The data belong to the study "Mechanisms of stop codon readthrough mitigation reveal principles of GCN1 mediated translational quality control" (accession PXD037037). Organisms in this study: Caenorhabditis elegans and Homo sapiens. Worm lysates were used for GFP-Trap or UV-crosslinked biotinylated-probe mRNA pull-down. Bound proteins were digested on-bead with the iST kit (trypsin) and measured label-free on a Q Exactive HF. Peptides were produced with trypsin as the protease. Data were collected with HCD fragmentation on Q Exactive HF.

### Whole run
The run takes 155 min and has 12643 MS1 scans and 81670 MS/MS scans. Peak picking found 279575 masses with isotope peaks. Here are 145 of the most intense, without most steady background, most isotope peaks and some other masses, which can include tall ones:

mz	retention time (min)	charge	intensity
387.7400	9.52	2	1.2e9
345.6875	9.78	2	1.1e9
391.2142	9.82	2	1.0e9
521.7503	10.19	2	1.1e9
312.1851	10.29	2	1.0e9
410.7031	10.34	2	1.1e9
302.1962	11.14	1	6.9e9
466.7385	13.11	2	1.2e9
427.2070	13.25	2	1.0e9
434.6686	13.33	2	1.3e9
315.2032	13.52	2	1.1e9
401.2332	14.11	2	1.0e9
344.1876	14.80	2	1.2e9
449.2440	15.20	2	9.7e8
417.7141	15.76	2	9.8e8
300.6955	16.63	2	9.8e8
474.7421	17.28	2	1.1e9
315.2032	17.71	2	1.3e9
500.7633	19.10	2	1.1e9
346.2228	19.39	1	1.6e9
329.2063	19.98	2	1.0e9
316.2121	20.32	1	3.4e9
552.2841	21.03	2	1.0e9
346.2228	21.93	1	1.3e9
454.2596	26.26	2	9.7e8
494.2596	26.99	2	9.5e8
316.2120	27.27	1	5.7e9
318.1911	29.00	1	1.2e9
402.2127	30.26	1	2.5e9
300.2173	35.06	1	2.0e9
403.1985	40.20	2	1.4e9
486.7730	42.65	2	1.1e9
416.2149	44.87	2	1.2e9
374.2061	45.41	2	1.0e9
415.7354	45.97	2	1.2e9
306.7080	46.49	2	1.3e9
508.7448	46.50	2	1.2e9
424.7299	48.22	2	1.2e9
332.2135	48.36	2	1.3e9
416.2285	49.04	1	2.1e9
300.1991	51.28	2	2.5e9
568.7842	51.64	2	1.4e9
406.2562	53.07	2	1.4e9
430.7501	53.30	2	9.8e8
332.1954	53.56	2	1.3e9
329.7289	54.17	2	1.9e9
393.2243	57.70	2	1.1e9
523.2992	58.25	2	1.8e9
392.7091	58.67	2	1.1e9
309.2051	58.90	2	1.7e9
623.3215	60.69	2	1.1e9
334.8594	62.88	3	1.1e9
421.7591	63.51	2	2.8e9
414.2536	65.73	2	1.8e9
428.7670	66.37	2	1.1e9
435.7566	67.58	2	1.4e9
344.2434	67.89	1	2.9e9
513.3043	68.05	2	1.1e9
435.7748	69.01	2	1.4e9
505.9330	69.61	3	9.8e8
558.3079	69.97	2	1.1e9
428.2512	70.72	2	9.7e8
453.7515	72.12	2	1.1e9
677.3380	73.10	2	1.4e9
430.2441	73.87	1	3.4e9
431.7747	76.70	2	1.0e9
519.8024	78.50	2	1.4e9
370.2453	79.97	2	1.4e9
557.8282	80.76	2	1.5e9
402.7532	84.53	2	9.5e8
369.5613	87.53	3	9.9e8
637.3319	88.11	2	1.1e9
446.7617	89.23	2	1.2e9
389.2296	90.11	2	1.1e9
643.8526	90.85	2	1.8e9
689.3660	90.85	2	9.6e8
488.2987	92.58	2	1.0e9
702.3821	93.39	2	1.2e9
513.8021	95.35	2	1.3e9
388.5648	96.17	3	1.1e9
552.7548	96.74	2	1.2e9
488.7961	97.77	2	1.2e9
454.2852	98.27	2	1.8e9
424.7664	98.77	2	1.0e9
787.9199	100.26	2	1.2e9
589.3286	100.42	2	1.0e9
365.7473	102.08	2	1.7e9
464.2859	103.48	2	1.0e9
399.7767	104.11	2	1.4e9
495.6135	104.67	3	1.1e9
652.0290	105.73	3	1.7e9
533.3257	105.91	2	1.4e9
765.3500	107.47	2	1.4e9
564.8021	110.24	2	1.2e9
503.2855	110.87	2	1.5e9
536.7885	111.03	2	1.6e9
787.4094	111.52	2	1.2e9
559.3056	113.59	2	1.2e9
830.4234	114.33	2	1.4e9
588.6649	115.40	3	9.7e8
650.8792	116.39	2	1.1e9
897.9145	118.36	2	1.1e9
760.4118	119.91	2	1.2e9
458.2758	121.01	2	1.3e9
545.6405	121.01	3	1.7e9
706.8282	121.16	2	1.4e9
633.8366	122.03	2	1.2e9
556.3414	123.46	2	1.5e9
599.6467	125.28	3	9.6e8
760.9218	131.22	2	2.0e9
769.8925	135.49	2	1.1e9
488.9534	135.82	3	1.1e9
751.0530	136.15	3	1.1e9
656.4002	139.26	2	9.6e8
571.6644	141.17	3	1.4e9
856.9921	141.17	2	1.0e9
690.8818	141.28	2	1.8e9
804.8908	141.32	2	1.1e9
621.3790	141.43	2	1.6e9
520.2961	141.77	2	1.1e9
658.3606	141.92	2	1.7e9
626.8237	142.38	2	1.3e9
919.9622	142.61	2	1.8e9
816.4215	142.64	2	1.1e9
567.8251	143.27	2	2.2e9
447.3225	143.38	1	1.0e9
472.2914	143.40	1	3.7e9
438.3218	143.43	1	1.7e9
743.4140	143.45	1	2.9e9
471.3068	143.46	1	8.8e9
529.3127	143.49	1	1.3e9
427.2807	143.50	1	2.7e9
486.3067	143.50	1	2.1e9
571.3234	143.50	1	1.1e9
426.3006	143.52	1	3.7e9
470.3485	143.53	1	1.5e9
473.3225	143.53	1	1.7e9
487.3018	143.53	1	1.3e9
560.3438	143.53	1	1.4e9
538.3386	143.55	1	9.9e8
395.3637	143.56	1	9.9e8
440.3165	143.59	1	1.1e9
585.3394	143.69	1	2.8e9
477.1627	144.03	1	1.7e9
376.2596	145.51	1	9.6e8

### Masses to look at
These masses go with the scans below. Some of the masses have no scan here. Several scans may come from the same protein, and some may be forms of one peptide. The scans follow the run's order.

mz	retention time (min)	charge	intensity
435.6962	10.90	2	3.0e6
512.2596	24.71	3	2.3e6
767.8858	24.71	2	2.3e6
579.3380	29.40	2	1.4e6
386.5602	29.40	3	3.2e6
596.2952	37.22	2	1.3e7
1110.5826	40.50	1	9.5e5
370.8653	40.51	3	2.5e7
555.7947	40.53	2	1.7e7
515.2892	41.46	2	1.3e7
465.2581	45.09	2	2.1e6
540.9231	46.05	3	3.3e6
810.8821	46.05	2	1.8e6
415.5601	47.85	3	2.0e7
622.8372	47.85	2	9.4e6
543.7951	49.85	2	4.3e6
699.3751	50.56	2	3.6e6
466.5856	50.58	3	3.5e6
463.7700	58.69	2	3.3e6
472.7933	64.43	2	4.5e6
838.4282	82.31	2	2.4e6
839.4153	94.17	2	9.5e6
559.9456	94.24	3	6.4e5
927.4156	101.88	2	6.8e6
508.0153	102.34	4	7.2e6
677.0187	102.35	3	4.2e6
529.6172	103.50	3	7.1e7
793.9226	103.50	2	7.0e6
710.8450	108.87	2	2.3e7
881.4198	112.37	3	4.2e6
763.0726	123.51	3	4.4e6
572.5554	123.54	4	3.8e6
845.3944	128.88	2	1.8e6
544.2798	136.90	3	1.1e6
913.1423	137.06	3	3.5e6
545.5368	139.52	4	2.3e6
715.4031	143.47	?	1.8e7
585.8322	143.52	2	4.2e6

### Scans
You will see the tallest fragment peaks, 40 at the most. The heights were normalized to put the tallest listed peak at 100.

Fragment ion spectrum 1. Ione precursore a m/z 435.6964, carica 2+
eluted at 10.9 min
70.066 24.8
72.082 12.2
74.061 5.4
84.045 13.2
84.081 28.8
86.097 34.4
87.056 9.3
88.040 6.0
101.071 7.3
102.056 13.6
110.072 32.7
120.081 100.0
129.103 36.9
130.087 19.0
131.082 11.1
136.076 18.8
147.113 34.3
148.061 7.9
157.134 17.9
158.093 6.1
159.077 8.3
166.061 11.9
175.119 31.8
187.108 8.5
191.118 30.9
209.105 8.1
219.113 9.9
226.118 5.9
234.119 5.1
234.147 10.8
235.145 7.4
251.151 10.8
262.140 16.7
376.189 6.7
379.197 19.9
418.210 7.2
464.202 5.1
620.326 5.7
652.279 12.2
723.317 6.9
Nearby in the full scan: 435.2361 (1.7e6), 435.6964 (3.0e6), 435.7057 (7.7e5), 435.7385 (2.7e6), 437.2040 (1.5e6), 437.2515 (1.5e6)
Best candidate: FASTSDDK (prob. 0.99)
Ions assigned: Imm-F 120.08, y1-H2O 129.10, y1 147.11, a2 191.12, Imm-K-NH3 84.08, y1-NH3 130.09, y2 262.14, y6 652.28, b2 219.11, y7 723.32, Imm-D 88.04, Imm-T 74.06, y4 464.20

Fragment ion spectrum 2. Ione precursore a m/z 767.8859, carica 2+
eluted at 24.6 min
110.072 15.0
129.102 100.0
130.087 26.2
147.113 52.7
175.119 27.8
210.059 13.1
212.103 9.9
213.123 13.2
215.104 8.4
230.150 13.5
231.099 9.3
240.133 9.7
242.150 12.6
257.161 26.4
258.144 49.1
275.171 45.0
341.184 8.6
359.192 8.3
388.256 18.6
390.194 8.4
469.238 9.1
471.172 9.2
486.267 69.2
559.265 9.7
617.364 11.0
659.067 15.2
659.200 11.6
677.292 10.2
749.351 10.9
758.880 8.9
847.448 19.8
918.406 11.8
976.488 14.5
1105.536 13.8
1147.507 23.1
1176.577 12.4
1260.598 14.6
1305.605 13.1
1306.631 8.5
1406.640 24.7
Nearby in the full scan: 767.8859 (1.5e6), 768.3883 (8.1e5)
Best candidate: KTEAEETETQIQK (prob. 0.99)
Ions assigned: y1-H2O 129.10, y1 147.11, y2-NH3 258.14, y2 275.17, y2-H2O 257.16, y1-NH3 130.09, y12 1406.64, b10 1147.51, y7 847.45, y3 388.26, b11 1260.60, y8 976.49, y9 1105.54, b2 230.15, b2-NH3 213.12, y11 1305.61, QI internal 242.15, y10 1176.58, b8 918.41, y5 617.36, b5 559.27, TE internal 231.10, precursor-H2O++ 758.88, b3-H2O 341.18, b3 359.19

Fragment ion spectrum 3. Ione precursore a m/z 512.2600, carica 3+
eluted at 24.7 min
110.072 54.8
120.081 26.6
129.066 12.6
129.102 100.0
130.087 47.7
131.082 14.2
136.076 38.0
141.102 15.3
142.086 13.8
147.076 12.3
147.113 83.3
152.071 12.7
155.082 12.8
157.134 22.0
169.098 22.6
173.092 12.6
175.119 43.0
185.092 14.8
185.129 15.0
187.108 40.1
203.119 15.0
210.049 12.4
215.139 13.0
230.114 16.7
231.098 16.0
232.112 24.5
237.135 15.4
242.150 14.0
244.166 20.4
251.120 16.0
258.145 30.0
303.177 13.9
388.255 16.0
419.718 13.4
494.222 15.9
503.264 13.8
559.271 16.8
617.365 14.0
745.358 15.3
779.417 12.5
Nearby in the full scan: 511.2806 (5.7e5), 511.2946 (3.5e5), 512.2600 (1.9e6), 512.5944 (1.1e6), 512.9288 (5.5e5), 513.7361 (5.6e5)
The same neutral mass as scan 2, in a different charge state and at about the same time. Shared peaks include that scan's b5, y1, y3 and y5.
Best candidate: KTEAEETETQIQK (prob. 0.90)
Ions assigned: y1-H2O 129.10, y1 147.11, y1-NH3 130.09, y2-NH3 258.15, b5 559.27, y3 388.26, y5 617.37

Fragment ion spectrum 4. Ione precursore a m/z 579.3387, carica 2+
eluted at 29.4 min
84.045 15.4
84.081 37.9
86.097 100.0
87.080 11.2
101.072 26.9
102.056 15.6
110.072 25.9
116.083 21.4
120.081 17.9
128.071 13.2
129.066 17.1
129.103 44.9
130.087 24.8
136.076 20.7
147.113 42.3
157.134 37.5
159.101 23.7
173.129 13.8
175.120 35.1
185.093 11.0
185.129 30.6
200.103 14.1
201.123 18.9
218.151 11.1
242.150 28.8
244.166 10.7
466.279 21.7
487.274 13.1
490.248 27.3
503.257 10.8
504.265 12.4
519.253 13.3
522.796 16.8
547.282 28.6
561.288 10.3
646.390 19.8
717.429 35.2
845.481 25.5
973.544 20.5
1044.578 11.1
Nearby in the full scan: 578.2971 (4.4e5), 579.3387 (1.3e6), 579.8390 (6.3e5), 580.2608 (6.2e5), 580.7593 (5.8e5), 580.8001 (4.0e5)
Best candidate: LAGAQATIERK (prob. 0.99)
Ions assigned: Imm-L/I 86.10, y1-H2O 129.10, y1 147.11, Imm-K-NH3 84.08, a2 157.13, y6 717.43, b2 185.13, b3 242.15, Imm-Q 101.07, y7 845.48, y1-NH3 130.09, y9 973.54, y5 646.39, AG internal 129.07, y10++ 522.80, Imm-E 102.06, Imm-E-H2O 84.05, AQ internal 200.10, y9++ 487.27, y10 1044.58

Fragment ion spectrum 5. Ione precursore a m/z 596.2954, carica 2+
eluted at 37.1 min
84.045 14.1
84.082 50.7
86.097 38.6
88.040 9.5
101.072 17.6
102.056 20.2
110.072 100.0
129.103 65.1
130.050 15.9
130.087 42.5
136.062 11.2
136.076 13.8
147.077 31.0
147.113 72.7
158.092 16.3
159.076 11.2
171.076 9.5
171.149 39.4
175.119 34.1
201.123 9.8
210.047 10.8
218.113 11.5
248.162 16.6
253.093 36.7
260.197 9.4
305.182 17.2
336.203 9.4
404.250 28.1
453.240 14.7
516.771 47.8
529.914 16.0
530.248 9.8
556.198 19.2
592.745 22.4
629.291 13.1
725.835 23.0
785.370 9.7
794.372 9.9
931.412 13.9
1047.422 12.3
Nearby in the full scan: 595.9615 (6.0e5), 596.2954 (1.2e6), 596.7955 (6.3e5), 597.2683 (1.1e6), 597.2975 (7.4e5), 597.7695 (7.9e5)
Best candidate: not identified

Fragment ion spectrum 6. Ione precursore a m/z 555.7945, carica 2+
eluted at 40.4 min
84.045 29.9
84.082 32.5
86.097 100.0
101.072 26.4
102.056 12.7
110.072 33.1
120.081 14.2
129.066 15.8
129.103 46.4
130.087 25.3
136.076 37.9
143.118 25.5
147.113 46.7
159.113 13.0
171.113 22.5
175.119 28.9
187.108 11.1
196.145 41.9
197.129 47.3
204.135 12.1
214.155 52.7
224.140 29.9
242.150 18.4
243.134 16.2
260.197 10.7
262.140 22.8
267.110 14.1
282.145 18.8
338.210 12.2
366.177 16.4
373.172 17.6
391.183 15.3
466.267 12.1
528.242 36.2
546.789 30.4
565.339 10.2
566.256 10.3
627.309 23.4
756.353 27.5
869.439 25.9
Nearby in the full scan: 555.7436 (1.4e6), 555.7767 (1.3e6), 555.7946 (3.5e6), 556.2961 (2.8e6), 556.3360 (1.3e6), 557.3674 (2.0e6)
Best candidate: QLIEVHEDK (prob. 0.99)
Ions assigned: Imm-L/I 86.10, a2 214.16, y1 147.11, y1-H2O 129.10, y4 528.24, Imm-H 110.07, Imm-K-NH3 84.08, precursor-H2O++ 546.79, Imm-E-H2O 84.05, b2-H2O 224.14, y6 756.35, a1 101.07, y7 869.44, y1-NH3 130.09, y5 627.31, y2 262.14, b2 242.15, y3-H2O 373.17, EVH internal 366.18, IE internal 243.13, y3 391.18, HE internal 267.11, Imm-E 102.06, b3-NH3 338.21, b4-H2O 466.27, b5-H2O 565.34

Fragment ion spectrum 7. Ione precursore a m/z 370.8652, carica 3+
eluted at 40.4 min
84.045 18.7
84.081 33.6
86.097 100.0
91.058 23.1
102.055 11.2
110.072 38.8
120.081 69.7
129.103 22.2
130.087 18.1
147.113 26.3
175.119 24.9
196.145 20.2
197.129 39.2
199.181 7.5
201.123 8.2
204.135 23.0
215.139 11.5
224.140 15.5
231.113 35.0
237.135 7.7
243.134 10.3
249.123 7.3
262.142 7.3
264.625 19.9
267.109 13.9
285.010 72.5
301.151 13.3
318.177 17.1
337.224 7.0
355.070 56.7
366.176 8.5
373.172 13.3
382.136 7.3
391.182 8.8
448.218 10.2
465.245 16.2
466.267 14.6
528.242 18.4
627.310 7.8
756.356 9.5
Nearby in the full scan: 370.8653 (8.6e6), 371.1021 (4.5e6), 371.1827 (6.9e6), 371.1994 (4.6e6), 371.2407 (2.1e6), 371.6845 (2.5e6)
The same neutral mass as scan 6, in a different charge state and at about the same time. The peaks in common include that scan's y1, y2, y3, y4, y5 and y6.
Best candidate: QLIEVHEDK (prob. 0.99)
Ions assigned: Imm-L/I 86.10, Imm-H 110.07, Imm-K-NH3 84.08, y1 147.11, y1-H2O 129.10, y4++ 264.63, Imm-E-H2O 84.05, y4 528.24, y1-NH3 130.09, b2-H2O 224.14, b4-H2O 466.27, y3-H2O 373.17, Imm-E 102.06, y6 756.36, y3 391.18, EVH internal 366.18, y5 627.31, y2 262.14, HED internal 382.14, b3-H2O 337.22

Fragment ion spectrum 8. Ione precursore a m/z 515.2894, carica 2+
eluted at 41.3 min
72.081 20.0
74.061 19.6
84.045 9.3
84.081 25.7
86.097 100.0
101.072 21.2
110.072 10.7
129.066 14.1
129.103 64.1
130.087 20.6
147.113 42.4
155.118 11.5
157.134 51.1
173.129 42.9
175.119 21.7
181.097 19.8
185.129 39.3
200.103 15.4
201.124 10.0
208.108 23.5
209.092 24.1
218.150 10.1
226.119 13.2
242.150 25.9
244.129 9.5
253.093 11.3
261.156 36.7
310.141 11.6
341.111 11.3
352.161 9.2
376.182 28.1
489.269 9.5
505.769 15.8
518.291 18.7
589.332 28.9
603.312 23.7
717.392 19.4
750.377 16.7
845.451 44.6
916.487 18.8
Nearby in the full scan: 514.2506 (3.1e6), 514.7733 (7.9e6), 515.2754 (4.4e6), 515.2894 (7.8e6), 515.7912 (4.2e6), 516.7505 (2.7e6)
Relative to scan 4, the neutral mass is about 128.10 Da lighter. The peaks in common include scan 4's b2 and b3. Moved by the same mass: scan 4's y5 to 518.29 (y4 here), y6 to 589.33 (y5 here), y7 to 717.39 (y6 here), y9 to 845.45 (y8 here), y10 to 916.49 (y9 here).
Best candidate: LAGAQATIER (prob. 0.99)
Ions assigned: Imm-L/I 86.10, a2 157.13, y8 845.45, b2 185.13, y5 589.33, b3 242.15, y1 175.12, Imm-Q 101.07, Imm-T 74.06, y6 717.39, y9 916.49, y4 518.29, AGA internal 200.10, Imm-E-H2O 84.05

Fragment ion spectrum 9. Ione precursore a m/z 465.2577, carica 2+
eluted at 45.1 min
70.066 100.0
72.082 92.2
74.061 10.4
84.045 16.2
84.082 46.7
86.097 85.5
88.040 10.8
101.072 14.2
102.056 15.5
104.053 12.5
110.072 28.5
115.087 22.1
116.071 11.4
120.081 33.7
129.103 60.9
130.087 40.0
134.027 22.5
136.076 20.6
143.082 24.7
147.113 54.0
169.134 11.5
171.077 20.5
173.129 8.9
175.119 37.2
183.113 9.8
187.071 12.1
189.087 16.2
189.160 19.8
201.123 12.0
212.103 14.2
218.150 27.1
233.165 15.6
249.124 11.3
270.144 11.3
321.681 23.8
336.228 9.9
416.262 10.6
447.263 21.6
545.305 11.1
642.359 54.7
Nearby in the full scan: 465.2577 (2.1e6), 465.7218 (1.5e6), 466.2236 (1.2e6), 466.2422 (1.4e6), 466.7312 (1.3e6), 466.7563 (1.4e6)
Best candidate: STVPEIQR (prob. 0.99)
Ions assigned: Imm-P 70.07, Imm-V 72.08, Imm-L/I 86.10, y5 642.36, y1 175.12, y5++ 321.68, b2-H2O 171.08, Imm-E-H2O 84.05, b2 189.09, Imm-E 102.06, Imm-Q 101.07, TV internal 201.12, b3-H2O 270.14, y4 545.31, y3 416.26, Imm-T 74.06, TV-H2O internal 183.11, TV-CO internal 173.13

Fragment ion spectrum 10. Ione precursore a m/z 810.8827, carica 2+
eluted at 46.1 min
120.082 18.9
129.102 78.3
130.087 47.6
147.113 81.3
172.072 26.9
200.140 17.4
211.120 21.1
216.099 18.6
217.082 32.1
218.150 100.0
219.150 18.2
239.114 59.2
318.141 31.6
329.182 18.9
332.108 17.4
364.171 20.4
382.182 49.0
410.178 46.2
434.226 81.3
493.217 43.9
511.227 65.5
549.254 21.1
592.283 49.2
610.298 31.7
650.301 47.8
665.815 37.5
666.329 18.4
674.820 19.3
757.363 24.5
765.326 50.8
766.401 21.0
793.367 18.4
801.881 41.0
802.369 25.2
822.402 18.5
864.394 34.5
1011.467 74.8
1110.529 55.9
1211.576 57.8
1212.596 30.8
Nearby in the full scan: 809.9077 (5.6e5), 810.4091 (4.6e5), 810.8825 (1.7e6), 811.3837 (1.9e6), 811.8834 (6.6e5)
Best candidate: GNTHTVFVDTDSEAK (prob. 0.99)
Ions assigned: y2 218.15, y4 434.23, y1 147.11, y1-H2O 129.10, y9 1011.47, b5 511.23, TH internal 239.11, y11 1211.58, y10 1110.53, y7 765.33, b6-H2O 592.28, a4 382.18, y6 650.30, y1-NH3 130.09, b4 410.18, b5-H2O 493.22, precursor-H2O++ 801.88, y12-H2O++ 665.82, y8 864.39, DT internal 217.08, b6 610.30, b2 172.07, precursor-NH3++ 802.37, b7 757.36, y5 549.25, TH-CO internal 211.12, y12++ 674.82, Imm-F 120.08, y3-H2O 329.18, NT internal 216.10, DTD internal 332.11, y2-H2O 200.14

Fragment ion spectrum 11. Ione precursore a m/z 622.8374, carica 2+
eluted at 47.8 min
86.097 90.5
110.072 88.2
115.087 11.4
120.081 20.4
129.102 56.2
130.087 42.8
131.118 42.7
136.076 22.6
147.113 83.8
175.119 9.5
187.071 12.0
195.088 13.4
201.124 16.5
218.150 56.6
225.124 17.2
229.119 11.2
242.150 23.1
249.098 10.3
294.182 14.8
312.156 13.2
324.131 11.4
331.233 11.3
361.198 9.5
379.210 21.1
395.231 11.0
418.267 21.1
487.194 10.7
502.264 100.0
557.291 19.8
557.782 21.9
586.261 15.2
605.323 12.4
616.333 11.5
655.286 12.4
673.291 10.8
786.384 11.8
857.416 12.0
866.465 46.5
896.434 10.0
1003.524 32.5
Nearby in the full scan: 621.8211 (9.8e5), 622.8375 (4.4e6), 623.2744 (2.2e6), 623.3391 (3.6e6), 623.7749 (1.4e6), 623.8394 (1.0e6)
Best candidate: LQHGEYVSLAK (prob. 0.99)
Ions assigned: y9++ 502.26, Imm-L/I 86.10, Imm-H 110.07, y1 147.11, y2 218.15, y1-H2O 129.10, y8 866.47, y1-NH3 130.09, y9 1003.52, b2 242.15, Imm-Y 136.08, y10-NH3++ 557.78, y4 418.27, b3 379.21, y10-H2O++ 557.29, b2-NH3 225.12, y2-NH3 201.12, HG internal 195.09, GE internal 187.07, HGE internal 324.13, y3 331.23, HGEY internal 487.19, b8-H2O 896.43, b3-H2O 361.20

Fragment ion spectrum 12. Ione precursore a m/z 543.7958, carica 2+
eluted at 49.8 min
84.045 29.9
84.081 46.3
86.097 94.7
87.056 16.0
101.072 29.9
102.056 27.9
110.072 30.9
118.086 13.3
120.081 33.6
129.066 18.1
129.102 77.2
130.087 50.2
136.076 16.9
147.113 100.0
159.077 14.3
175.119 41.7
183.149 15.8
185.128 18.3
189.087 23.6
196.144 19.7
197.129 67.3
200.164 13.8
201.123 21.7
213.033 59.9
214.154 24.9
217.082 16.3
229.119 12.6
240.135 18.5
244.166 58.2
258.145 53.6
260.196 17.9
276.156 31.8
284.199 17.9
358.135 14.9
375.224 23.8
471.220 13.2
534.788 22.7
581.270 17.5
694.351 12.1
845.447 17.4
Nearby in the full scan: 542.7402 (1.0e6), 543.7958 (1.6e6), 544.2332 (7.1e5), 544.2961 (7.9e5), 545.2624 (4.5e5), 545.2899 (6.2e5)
Best candidate: QLNDQLVEK (prob. 0.99)
Ions assigned: y1 147.11, Imm-L/I 86.10, y1-H2O 129.10, y2-H2O 258.15, y1-NH3 130.09, Imm-K-NH3 84.08, y2 276.16, Imm-E-H2O 84.05, a1 101.07, Imm-E 102.06, a2 214.15, y3 375.22, precursor-H2O++ 534.79, b5-H2O 581.27, Imm-N 87.06, NDQ internal 358.14, b4 471.22, b6-H2O 694.35

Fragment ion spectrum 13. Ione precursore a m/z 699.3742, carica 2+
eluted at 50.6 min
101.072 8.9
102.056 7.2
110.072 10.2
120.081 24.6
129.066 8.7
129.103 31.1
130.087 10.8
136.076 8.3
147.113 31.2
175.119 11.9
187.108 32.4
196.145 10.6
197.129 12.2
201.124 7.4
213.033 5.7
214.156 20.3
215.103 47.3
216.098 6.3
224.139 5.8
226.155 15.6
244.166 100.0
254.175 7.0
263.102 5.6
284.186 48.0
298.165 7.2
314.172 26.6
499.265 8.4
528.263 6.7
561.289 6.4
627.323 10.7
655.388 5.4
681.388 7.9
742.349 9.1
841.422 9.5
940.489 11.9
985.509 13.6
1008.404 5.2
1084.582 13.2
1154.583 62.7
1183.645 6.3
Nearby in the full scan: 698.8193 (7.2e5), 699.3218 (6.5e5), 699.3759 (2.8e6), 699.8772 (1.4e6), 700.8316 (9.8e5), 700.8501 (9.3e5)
Best candidate: DVVVDVQRQDPK (prob. 0.99)
Ions assigned: y2 244.17, b10 1154.58, b2 215.10, a2 187.11, y1 147.11, y1-H2O 129.10, b3 314.17, y2-H2O 226.16, y8 985.51, y9 1084.58, y1-NH3 130.09, Imm-Q 101.07, DVQR internal 499.27, b5 528.26, y10 1183.65

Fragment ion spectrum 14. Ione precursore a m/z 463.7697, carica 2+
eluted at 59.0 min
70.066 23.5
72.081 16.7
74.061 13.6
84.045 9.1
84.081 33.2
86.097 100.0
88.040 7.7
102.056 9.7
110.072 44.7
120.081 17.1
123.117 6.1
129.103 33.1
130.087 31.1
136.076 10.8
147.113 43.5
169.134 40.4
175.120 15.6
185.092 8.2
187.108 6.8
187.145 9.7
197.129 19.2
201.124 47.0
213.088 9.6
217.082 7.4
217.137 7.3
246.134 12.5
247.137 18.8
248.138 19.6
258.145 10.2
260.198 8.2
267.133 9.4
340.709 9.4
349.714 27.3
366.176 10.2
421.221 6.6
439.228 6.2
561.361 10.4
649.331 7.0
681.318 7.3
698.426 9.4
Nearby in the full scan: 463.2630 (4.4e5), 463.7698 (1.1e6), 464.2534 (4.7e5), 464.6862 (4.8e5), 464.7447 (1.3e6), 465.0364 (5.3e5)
Best candidate: DIHSLTLK (prob. 0.99)
Ions assigned: Imm-L/I 86.10, a2 201.12, Imm-H 110.07, y1 147.11, Imm-K-NH3 84.08, y1-H2O 129.10, y1-NH3 130.09, y6++ 349.71, Imm-T 74.06, y5 561.36, b3 366.18, y6 698.43, y6-H2O++ 340.71, y2 260.20, a1 88.04, b6-H2O 649.33, HSLT internal 439.23

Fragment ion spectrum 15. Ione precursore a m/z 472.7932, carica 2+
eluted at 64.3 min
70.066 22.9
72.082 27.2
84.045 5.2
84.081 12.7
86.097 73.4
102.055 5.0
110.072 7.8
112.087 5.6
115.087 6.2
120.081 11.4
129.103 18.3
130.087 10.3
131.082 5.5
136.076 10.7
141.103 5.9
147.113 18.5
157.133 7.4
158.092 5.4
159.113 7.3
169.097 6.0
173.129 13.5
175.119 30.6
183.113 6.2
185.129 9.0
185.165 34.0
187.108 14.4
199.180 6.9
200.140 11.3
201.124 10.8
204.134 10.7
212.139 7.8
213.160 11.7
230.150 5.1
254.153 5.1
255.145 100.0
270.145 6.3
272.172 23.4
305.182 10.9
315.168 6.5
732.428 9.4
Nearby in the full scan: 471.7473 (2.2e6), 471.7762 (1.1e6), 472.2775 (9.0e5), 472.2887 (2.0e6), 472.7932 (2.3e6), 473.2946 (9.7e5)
Best candidate: LVVNTITGK (prob. 0.99)
Ions assigned: Imm-L/I 86.10, a2 185.17, Imm-V 72.08, y1 147.11, y1-H2O 129.10, y2-NH3 187.11, Imm-K-NH3 84.08, b2 213.16, y3 305.18, y4-NH3++ 201.12, y2 204.13, y1-NH3 130.09, y7 732.43, VNT internal 315.17

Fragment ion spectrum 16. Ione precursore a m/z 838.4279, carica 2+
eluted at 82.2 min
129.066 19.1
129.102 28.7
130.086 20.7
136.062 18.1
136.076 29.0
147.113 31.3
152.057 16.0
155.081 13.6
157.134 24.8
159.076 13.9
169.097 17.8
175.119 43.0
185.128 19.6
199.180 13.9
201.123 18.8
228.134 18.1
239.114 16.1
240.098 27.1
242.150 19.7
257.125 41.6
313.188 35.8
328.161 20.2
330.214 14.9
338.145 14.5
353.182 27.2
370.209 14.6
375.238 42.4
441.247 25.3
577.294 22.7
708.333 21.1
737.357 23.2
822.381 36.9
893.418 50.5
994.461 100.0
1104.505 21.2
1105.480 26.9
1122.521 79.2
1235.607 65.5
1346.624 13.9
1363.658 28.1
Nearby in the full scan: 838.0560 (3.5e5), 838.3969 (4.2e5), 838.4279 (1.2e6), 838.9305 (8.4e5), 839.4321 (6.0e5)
Best candidate: LAQQLQTANMSDSIR (prob. 0.99)
Ions assigned: y9 994.46, y10 1122.52, y11 1235.61, y8 893.42, y1 175.12, y3 375.24, QQ internal 257.13, y7 822.38, b3 313.19, y12 1363.66, b4 441.25, a2 157.13, y13-H2O++ 737.36, y5 577.29, y10-H2O 1104.51, y6 708.33, AQQ internal 328.16, QL internal 242.15, b2 185.13, SI internal 201.12, QQL internal 370.21, y12-NH3 1346.62

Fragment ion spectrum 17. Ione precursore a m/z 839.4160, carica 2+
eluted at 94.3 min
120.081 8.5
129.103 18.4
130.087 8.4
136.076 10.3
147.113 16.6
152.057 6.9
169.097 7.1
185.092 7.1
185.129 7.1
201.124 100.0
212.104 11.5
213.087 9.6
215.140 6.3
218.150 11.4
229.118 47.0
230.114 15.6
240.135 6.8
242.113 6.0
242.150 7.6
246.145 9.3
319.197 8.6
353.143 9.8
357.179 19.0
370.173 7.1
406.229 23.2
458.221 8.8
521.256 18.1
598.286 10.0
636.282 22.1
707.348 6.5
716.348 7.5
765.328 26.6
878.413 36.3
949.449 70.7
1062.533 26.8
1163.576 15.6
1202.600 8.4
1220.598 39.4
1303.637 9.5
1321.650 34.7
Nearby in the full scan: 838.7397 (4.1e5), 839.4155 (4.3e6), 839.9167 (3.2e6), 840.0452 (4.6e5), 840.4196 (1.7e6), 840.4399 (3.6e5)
Best candidate: DLQTGTIALEDDSTAK (prob. 0.99)
Ions assigned: a2 201.12, y9 949.45, b2 229.12, y12 1220.60, y8 878.41, y13 1321.65, y10 1062.53, y7 765.33, y4 406.23, y6 636.28, b3 357.18, y1-H2O 129.10, y5 521.26, y1 147.11, y11 1163.58, QT internal 230.11, QT-H2O internal 212.10, y2 218.15, b6-H2O 598.29, y13-H2O 1303.64, b4 458.22, y3 319.20, y1-NH3 130.09, y12-H2O 1202.60, LQ internal 242.15, y14-H2O++ 716.35, IA internal 185.13, TI internal 215.14

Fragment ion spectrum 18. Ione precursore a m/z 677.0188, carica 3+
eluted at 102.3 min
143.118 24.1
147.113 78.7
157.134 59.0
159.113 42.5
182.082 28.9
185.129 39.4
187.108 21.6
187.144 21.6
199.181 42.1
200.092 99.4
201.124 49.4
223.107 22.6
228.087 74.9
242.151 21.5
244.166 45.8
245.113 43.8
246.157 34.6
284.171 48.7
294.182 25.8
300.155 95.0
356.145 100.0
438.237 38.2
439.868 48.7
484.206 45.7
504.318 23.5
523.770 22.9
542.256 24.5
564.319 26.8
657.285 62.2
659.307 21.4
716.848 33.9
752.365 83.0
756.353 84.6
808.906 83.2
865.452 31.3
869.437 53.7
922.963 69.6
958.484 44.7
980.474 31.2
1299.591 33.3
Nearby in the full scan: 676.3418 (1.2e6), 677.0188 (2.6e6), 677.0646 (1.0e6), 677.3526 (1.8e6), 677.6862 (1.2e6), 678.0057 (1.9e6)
Best candidate: LADILAHRGDLESAESGFK (prob. 0.99)
Ions assigned: b3 300.16, y15++ 808.91, y14++ 752.37, y1 147.11, y17++ 922.96, a2 157.13, y18++ 958.48, b2 185.13, y4 438.24, y13++ 716.85, y16++ 865.45, y2 294.18

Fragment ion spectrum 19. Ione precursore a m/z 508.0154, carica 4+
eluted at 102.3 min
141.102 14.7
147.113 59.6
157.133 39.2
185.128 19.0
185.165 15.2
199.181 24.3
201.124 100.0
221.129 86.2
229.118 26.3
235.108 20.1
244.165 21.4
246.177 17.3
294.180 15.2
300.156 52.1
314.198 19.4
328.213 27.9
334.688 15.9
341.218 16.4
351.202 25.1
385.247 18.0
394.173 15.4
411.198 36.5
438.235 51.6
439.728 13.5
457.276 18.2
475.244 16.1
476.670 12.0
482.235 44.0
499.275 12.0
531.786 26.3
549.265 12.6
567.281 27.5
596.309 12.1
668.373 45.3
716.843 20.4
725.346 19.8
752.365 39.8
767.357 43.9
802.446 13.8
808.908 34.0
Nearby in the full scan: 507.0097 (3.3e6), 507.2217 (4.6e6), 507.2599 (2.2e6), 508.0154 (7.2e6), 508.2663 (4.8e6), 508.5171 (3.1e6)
Same neutral mass as scan 18, at another charge and at about the same time. Recurring here: scan 18's b2, b3, y1, y2, y4, y13++, y14++ and y15++.
Best candidate: LADILAHRGDLESAESGFK (prob. 0.99)
Ions assigned: y1 147.11, b3 300.16, y4 438.24, y14++ 752.37, a2 157.13, y15++ 808.91, y5 567.28, b10++ 531.79, y3 351.20, y13++ 716.84, y7 725.35, b2 185.13, y2 294.18, y5-H2O 549.27

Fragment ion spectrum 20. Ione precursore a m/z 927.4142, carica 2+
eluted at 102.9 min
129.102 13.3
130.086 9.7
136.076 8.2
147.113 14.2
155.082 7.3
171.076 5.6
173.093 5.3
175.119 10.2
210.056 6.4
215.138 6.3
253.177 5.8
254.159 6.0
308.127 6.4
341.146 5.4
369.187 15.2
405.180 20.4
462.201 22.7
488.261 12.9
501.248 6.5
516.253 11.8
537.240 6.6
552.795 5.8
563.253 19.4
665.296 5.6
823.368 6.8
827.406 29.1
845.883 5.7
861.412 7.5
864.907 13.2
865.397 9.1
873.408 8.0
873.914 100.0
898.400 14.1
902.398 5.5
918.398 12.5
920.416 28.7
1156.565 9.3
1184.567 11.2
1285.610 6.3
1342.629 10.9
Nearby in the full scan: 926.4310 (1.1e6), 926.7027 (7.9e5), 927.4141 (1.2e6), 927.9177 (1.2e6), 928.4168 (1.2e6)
Best candidate: unassigned

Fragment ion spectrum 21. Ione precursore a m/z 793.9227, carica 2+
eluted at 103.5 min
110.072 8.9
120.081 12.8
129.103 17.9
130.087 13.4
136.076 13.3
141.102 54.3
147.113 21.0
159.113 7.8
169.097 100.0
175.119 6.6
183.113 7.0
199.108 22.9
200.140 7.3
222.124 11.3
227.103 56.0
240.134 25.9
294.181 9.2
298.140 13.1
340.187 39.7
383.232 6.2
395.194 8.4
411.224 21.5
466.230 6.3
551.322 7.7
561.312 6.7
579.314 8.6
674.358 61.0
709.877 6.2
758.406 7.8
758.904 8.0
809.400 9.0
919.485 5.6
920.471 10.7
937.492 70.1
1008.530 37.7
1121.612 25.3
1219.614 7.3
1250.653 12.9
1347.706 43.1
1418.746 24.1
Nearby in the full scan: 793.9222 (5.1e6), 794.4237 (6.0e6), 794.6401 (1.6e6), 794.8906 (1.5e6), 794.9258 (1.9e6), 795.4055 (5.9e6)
Best candidate: APAPELAPFRDQFK (prob. 0.99)
Ions assigned: b2 169.10, y7 937.49, y11++ 674.36, PE internal 227.10, a2 141.10, y11 1347.71, PEL internal 340.19, y8 1008.53, b3 240.13, y9 1121.61, y12 1418.75, PE-CO internal 199.11, APEL internal 411.22, y1 147.11, y1-H2O 129.10, y1-NH3 130.09, APE internal 298.14, y10 1250.65, Imm-F 120.08, b3-H2O 222.12, y7-NH3 920.47, y2 294.18, b6 579.31, PAPE internal 395.19, y13++ iso1 758.90, y13++ 758.41, a6 551.32, y9++ 561.31, b5 466.23, y12++ 709.88, y7-H2O 919.49

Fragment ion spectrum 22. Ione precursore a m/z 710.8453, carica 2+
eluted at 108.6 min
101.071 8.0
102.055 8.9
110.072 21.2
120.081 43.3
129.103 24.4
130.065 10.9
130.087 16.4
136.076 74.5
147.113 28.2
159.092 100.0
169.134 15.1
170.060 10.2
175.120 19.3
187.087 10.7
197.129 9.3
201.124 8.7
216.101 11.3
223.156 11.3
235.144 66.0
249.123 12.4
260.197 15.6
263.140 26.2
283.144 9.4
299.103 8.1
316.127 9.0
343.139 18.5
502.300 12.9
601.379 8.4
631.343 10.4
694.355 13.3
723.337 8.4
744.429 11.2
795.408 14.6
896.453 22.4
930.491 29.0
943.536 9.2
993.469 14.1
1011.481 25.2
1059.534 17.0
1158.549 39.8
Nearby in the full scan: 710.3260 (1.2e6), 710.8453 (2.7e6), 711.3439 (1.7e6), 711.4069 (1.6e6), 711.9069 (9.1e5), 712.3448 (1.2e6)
Best candidate: VYFDTTTSMLSR (prob. 0.98)
Ions assigned: Imm-Y 136.08, a2 235.14, Imm-F 120.08, y10 1158.55, b2 263.14, y9 1011.48, y8 896.45, y1 175.12, y7 795.41, y9-H2O 993.47, y6 694.36, LS internal 201.12
Likely co-fragmented peptide: SSWEGELENQLK (2+), giving y1 147.11, y2 260.20, y4 502.30, y5 631.34, y6 744.43, y8 930.49, y9 1059.53

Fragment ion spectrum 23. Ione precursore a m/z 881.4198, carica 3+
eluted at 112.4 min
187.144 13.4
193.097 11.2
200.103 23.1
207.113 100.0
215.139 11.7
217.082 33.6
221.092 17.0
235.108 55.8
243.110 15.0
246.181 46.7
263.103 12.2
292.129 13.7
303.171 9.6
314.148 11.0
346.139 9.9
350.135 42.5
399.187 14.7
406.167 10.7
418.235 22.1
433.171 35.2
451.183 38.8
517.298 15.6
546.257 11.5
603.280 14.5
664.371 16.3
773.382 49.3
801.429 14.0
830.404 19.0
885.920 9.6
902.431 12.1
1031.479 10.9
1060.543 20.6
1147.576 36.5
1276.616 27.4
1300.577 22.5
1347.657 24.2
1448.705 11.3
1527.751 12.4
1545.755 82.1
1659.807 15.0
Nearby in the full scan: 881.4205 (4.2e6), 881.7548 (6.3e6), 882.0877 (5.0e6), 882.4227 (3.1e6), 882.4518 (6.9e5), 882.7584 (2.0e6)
Best candidate: SFDTLGYAQNPTAESGTTHFVGDVK (prob. 0.99)
Ions assigned: a2 207.11, y15 1545.76, b2 235.11, y15++ 773.38, y2 246.18, b3 350.14, b4 451.18, y11 1147.58, b4-H2O 433.17, DT internal 217.08, y12 1276.62, y13 1347.66, AQ internal 200.10, y10 1060.54, y16++ 830.40, GY internal 221.09, y6 664.37, y5 517.30, QN internal 243.11, y16 1659.81, PTAE internal 399.19, b6-H2O 603.28, y7 801.43, GYA internal 292.13, TL-CO internal 187.14, y15-H2O 1527.75, FD internal 263.10, TL internal 215.14, b5-H2O 546.26, y14 1448.71, GY-CO internal 193.10, AQN internal 314.15, y20-NH3++ 1031.48, y17-NH3++ 885.92

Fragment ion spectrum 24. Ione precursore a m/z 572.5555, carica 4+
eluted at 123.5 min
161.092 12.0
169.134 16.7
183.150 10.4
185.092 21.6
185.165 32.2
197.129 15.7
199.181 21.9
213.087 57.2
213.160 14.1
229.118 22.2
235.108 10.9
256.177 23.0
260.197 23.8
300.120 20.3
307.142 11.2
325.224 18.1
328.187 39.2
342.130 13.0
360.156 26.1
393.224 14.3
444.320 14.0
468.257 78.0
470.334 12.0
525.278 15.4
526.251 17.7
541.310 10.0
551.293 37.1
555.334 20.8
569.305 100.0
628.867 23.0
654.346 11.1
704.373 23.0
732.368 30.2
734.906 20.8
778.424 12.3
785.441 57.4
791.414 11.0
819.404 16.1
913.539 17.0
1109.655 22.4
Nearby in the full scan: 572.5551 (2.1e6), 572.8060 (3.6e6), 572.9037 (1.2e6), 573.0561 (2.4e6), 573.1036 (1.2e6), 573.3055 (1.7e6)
Best candidate: RVPDTYSPDFPVKPEDLAIK (prob. 0.99)
Ions assigned: b5 569.31, b4 468.26, y7 785.44, PD internal 213.09, b5-H2O 551.29, b6 732.37, PDF internal 360.16, y2 260.20, y11++ 628.87, b2 256.18, a6 704.37, y10 1109.66, DL internal 229.12, SP internal 185.09, y13++ 734.91, y10++ 555.33, SPD internal 300.12, PVK internal 325.22, PEDLA internal 526.25, y8 913.54, VP-CO internal 169.13, b7 819.40, VP internal 197.13, y7++ 393.22, y4 444.32, PED internal 342.13, y14++ 778.42, b14-H2O++ 791.41, a5 541.31

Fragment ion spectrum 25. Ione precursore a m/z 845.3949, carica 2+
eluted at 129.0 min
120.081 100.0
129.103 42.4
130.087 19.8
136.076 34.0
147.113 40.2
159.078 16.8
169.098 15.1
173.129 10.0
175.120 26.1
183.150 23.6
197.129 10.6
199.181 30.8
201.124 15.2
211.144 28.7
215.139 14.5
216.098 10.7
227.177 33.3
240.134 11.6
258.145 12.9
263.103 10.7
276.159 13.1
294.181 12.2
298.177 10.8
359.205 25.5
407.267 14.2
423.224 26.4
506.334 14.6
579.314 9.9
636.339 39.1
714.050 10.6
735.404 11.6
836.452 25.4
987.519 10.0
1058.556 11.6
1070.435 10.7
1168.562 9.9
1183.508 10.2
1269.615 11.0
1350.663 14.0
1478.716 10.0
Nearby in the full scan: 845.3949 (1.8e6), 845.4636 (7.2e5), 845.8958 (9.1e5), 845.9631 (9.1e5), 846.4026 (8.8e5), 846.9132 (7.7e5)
Best candidate: ASFDTNW[Dioxidation]TVGGVFEK (prob. 0.90)
Ions assigned: Imm-F 120.08, y1-H2O 129.10, y1 147.11, y6 636.34, y3 423.22, y7-H2O++ 359.21, y8 836.45, y1-NH3 130.09, b2 159.08, TV internal 201.12, y2 276.16, y2-H2O 258.15, y7 735.40, y11 1269.62, FD internal 263.10, TN internal 216.10, TV-CO internal 173.13, y5 579.31, y10 1168.56

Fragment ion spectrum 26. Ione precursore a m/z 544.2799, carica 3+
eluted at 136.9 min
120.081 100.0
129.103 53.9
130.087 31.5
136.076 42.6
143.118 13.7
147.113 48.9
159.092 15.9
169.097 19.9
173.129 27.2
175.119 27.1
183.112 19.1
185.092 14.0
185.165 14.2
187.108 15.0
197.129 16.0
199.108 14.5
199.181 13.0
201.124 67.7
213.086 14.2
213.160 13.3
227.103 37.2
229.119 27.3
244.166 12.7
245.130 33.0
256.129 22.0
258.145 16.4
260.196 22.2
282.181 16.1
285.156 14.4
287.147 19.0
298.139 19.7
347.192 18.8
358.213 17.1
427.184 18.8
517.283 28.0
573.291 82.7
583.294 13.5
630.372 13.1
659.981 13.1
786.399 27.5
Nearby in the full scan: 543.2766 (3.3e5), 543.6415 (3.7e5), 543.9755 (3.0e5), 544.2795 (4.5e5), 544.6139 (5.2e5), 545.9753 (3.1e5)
Best candidate: SPAIMTLMGGVPEAEK (prob. 0.90)
Ions assigned: y5 573.29, y1-H2O 129.10, y1 147.11, y1-NH3 130.09, y8 786.40, b3 256.13, PEA internal 298.14, y5++ 287.15, y3 347.19, PEAE internal 427.18, y2-H2O 258.15, PAI internal 282.18, b2 185.09, b6-H2O 583.29

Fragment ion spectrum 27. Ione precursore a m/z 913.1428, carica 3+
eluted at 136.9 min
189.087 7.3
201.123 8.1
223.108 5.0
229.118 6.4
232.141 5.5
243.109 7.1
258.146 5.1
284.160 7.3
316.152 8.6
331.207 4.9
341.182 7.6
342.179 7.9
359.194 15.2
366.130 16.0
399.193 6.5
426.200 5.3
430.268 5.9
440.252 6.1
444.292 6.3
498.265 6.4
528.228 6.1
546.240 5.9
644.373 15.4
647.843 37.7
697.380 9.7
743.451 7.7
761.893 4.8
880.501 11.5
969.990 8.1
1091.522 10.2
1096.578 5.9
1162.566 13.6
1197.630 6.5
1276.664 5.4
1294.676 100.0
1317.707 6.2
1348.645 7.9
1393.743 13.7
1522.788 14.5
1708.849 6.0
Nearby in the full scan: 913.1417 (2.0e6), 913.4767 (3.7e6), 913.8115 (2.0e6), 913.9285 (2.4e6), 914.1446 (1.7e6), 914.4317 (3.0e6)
Best candidate: TSIGVQNVTESVEVPTSEHVAEIVGR (prob. 0.99)
Ions assigned: y12 1294.68, y12++ 647.84, y6 644.37, b4 359.19, y14 1522.79, y13 1393.74, y8 880.50, y13++ 697.38, ESV internal 316.15, SI internal 201.12, y18++ 969.99, VQN internal 342.18, y7 743.45, b4-H2O 341.18, b3-H2O 284.16, b2 189.09, QN internal 243.11, y11 1197.63, VE internal 229.12, y4 444.29, b5-H2O 440.25, y10 1096.58, y2 232.14, y12-H2O 1276.66, SIG internal 258.15, y3 331.21, y14++ 761.89
Likely co-fragmented peptide: SYDLWASEDALDNVTK (2+), giving b3 366.13, y10 1091.52, y11 1162.57, y12 1348.65

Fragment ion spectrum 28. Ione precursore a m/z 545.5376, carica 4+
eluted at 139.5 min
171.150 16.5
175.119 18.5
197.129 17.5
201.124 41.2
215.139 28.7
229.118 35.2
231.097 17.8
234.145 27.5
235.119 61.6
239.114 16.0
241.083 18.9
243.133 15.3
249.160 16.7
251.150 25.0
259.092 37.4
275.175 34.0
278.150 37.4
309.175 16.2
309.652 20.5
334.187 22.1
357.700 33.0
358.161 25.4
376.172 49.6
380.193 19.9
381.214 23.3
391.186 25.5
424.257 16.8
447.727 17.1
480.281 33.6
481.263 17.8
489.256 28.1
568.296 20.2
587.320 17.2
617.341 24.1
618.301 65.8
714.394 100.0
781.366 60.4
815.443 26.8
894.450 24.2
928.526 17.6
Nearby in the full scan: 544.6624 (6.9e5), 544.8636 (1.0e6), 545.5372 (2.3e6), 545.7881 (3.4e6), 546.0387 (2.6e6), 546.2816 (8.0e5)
Best candidate: THHLEYLVEELTPHVFSK (prob. 0.99)
Ions assigned: y6 714.39, b5 618.30, PH internal 235.12, b6 781.37, b3 376.17, VE-CO internal 201.12, EE internal 259.09, VE internal 229.12, y4 480.28, y6++ 357.70, LT internal 215.14, b4 489.26, y2 234.15, y7 815.44, b6++ 391.19, b3-H2O 358.16, HL internal 251.15, b7 894.45, y5 617.34, y3 381.21, PHV internal 334.19, b5++ 309.65, HLE internal 380.19, EE-H2O internal 241.08, EE-CO internal 231.10, y8 928.53, LT-H2O internal 197.13, b7++ 447.73, y5++ 309.18, b2 239.11, LE internal 243.13

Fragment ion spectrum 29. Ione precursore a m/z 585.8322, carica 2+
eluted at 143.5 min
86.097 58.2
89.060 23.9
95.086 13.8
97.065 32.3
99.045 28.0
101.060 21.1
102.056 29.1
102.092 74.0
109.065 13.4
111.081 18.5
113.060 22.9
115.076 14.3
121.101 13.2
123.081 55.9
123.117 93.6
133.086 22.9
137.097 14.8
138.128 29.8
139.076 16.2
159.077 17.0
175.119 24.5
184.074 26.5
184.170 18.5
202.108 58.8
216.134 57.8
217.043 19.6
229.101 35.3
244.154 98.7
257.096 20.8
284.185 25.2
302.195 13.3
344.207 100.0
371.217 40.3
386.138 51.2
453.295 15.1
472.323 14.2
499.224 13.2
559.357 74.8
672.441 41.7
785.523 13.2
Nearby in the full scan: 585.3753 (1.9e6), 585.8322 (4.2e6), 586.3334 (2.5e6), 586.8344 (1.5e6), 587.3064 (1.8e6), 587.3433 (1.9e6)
Best candidate: C[Pyro-carbamidomethyl]IELLSALIR (prob. 0.75); alternatively other (prob. 0.25)
Ions assigned: y5 559.36, Imm-L/I 86.10, b3 386.14, y6 672.44, a2 229.10, Imm-E 102.06, y1 175.12, b2 257.10, y4 472.32, b4 499.22, y7 785.52

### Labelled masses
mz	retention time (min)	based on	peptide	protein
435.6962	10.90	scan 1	FASTSDDK	prp-17
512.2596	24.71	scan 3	KTEAEETETQIQK	C16C10.2
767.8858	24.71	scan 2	KTEAEETETQIQK	C16C10.2
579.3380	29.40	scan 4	LAGAQATIERK	tomm-40
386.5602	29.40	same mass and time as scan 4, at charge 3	LAGAQATIERK	tomm-40
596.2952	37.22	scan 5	unknown	-
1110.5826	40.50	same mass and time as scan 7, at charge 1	QLIEVHEDK	acs-4
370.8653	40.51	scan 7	QLIEVHEDK	acs-4
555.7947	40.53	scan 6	QLIEVHEDK	acs-4
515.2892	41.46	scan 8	LAGAQATIER	tomm-40
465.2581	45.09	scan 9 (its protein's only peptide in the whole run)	STVPEIQR	mog-1 (rests on one peptide)
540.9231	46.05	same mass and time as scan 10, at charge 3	GNTHTVFVDTDSEAK	C16C10.2
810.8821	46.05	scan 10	GNTHTVFVDTDSEAK	C16C10.2
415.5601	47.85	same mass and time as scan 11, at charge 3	LQHGEYVSLAK	acs-4
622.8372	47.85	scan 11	LQHGEYVSLAK	acs-4
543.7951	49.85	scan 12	QLNDQLVEK	pfd-2
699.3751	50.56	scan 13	DVVVDVQRQDPK	ddx-19
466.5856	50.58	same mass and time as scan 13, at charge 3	DVVVDVQRQDPK	ddx-19
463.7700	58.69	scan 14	DIHSLTLK	cand-1
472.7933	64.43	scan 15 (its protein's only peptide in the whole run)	LVVNTITGK	DUF3456 domain-containing protein (Q95QN1) (rests on one peptide)
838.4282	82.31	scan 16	LAQQLQTANMSDSIR	cand-1
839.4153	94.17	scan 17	DLQTGTIALEDDSTAK	cand-1
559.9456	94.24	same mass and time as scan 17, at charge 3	DLQTGTIALEDDSTAK	cand-1
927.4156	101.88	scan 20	unknown	-
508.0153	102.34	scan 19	LADILAHRGDLESAESGFK	ddl-3
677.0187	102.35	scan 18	LADILAHRGDLESAESGFK	ddl-3
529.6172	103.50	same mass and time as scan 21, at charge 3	APAPELAPFRDQFK	acs-4
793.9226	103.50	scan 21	APAPELAPFRDQFK	acs-4
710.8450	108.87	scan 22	VYFDTTTSMLSR	C16C10.2
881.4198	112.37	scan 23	SFDTLGYAQNPTAESGTTHFVGDVK	prp-17
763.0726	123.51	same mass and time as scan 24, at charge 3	RVPDTYSPDFPVKPEDLAIK	cand-1
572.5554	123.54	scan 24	RVPDTYSPDFPVKPEDLAIK	cand-1
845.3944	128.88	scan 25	ASFDTNW[Dioxidation]TVGGVFEK	tomm-40
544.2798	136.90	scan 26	SPAIMTLMGGVPEAEK	ZK512.8
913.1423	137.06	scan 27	TSIGVQNVTESVEVPTSEHVAEIVGR	mex-3
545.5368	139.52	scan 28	THHLEYLVEELTPHVFSK	cand-1
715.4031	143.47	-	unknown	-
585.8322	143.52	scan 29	C[Pyro-carbamidomethyl]IELLSALIR (uncertain)	cand-1, if the peptide is right

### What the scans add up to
- Scans 1 and 23: 2 peptides of Pre-mRNA-processing factor 17 (prp-17, O44729). These scans cover residues 114-138 and 420-427 of its 567 residues.
- Scans 2, 3, 10 and 22: 3 peptides of Probable U3 small nucleolar RNA-associated protein 11 (C16C10.2, Q09462). These scans cover residues 86-98, 138-152 and 158-169 of its 262 residues.
- Scans 4, 8 and 25: 3 peptides of Mitochondrial import receptor subunit TOM40 homolog (tomm-40, Q18090). These scans cover residues 121-131 and 255-269 of its 301 residues.
- Scans 6, 7, 11 and 21: 3 peptides of long-chain-fatty-acid--CoA ligase (acs-4, Q20121). These scans cover residues 116-124, 251-264 and 593-603 of its 731 residues.
- Scans 14, 16, 17, 24 and 28: 5 peptides of Cullin-associated NEDD8-dissociated protein 1 (cand-1, G5ED41). These scans cover residues 31-46, 81-98, 104-111, 849-863 and 876-895 of its 1274 residues. Scan 29 may belong here too.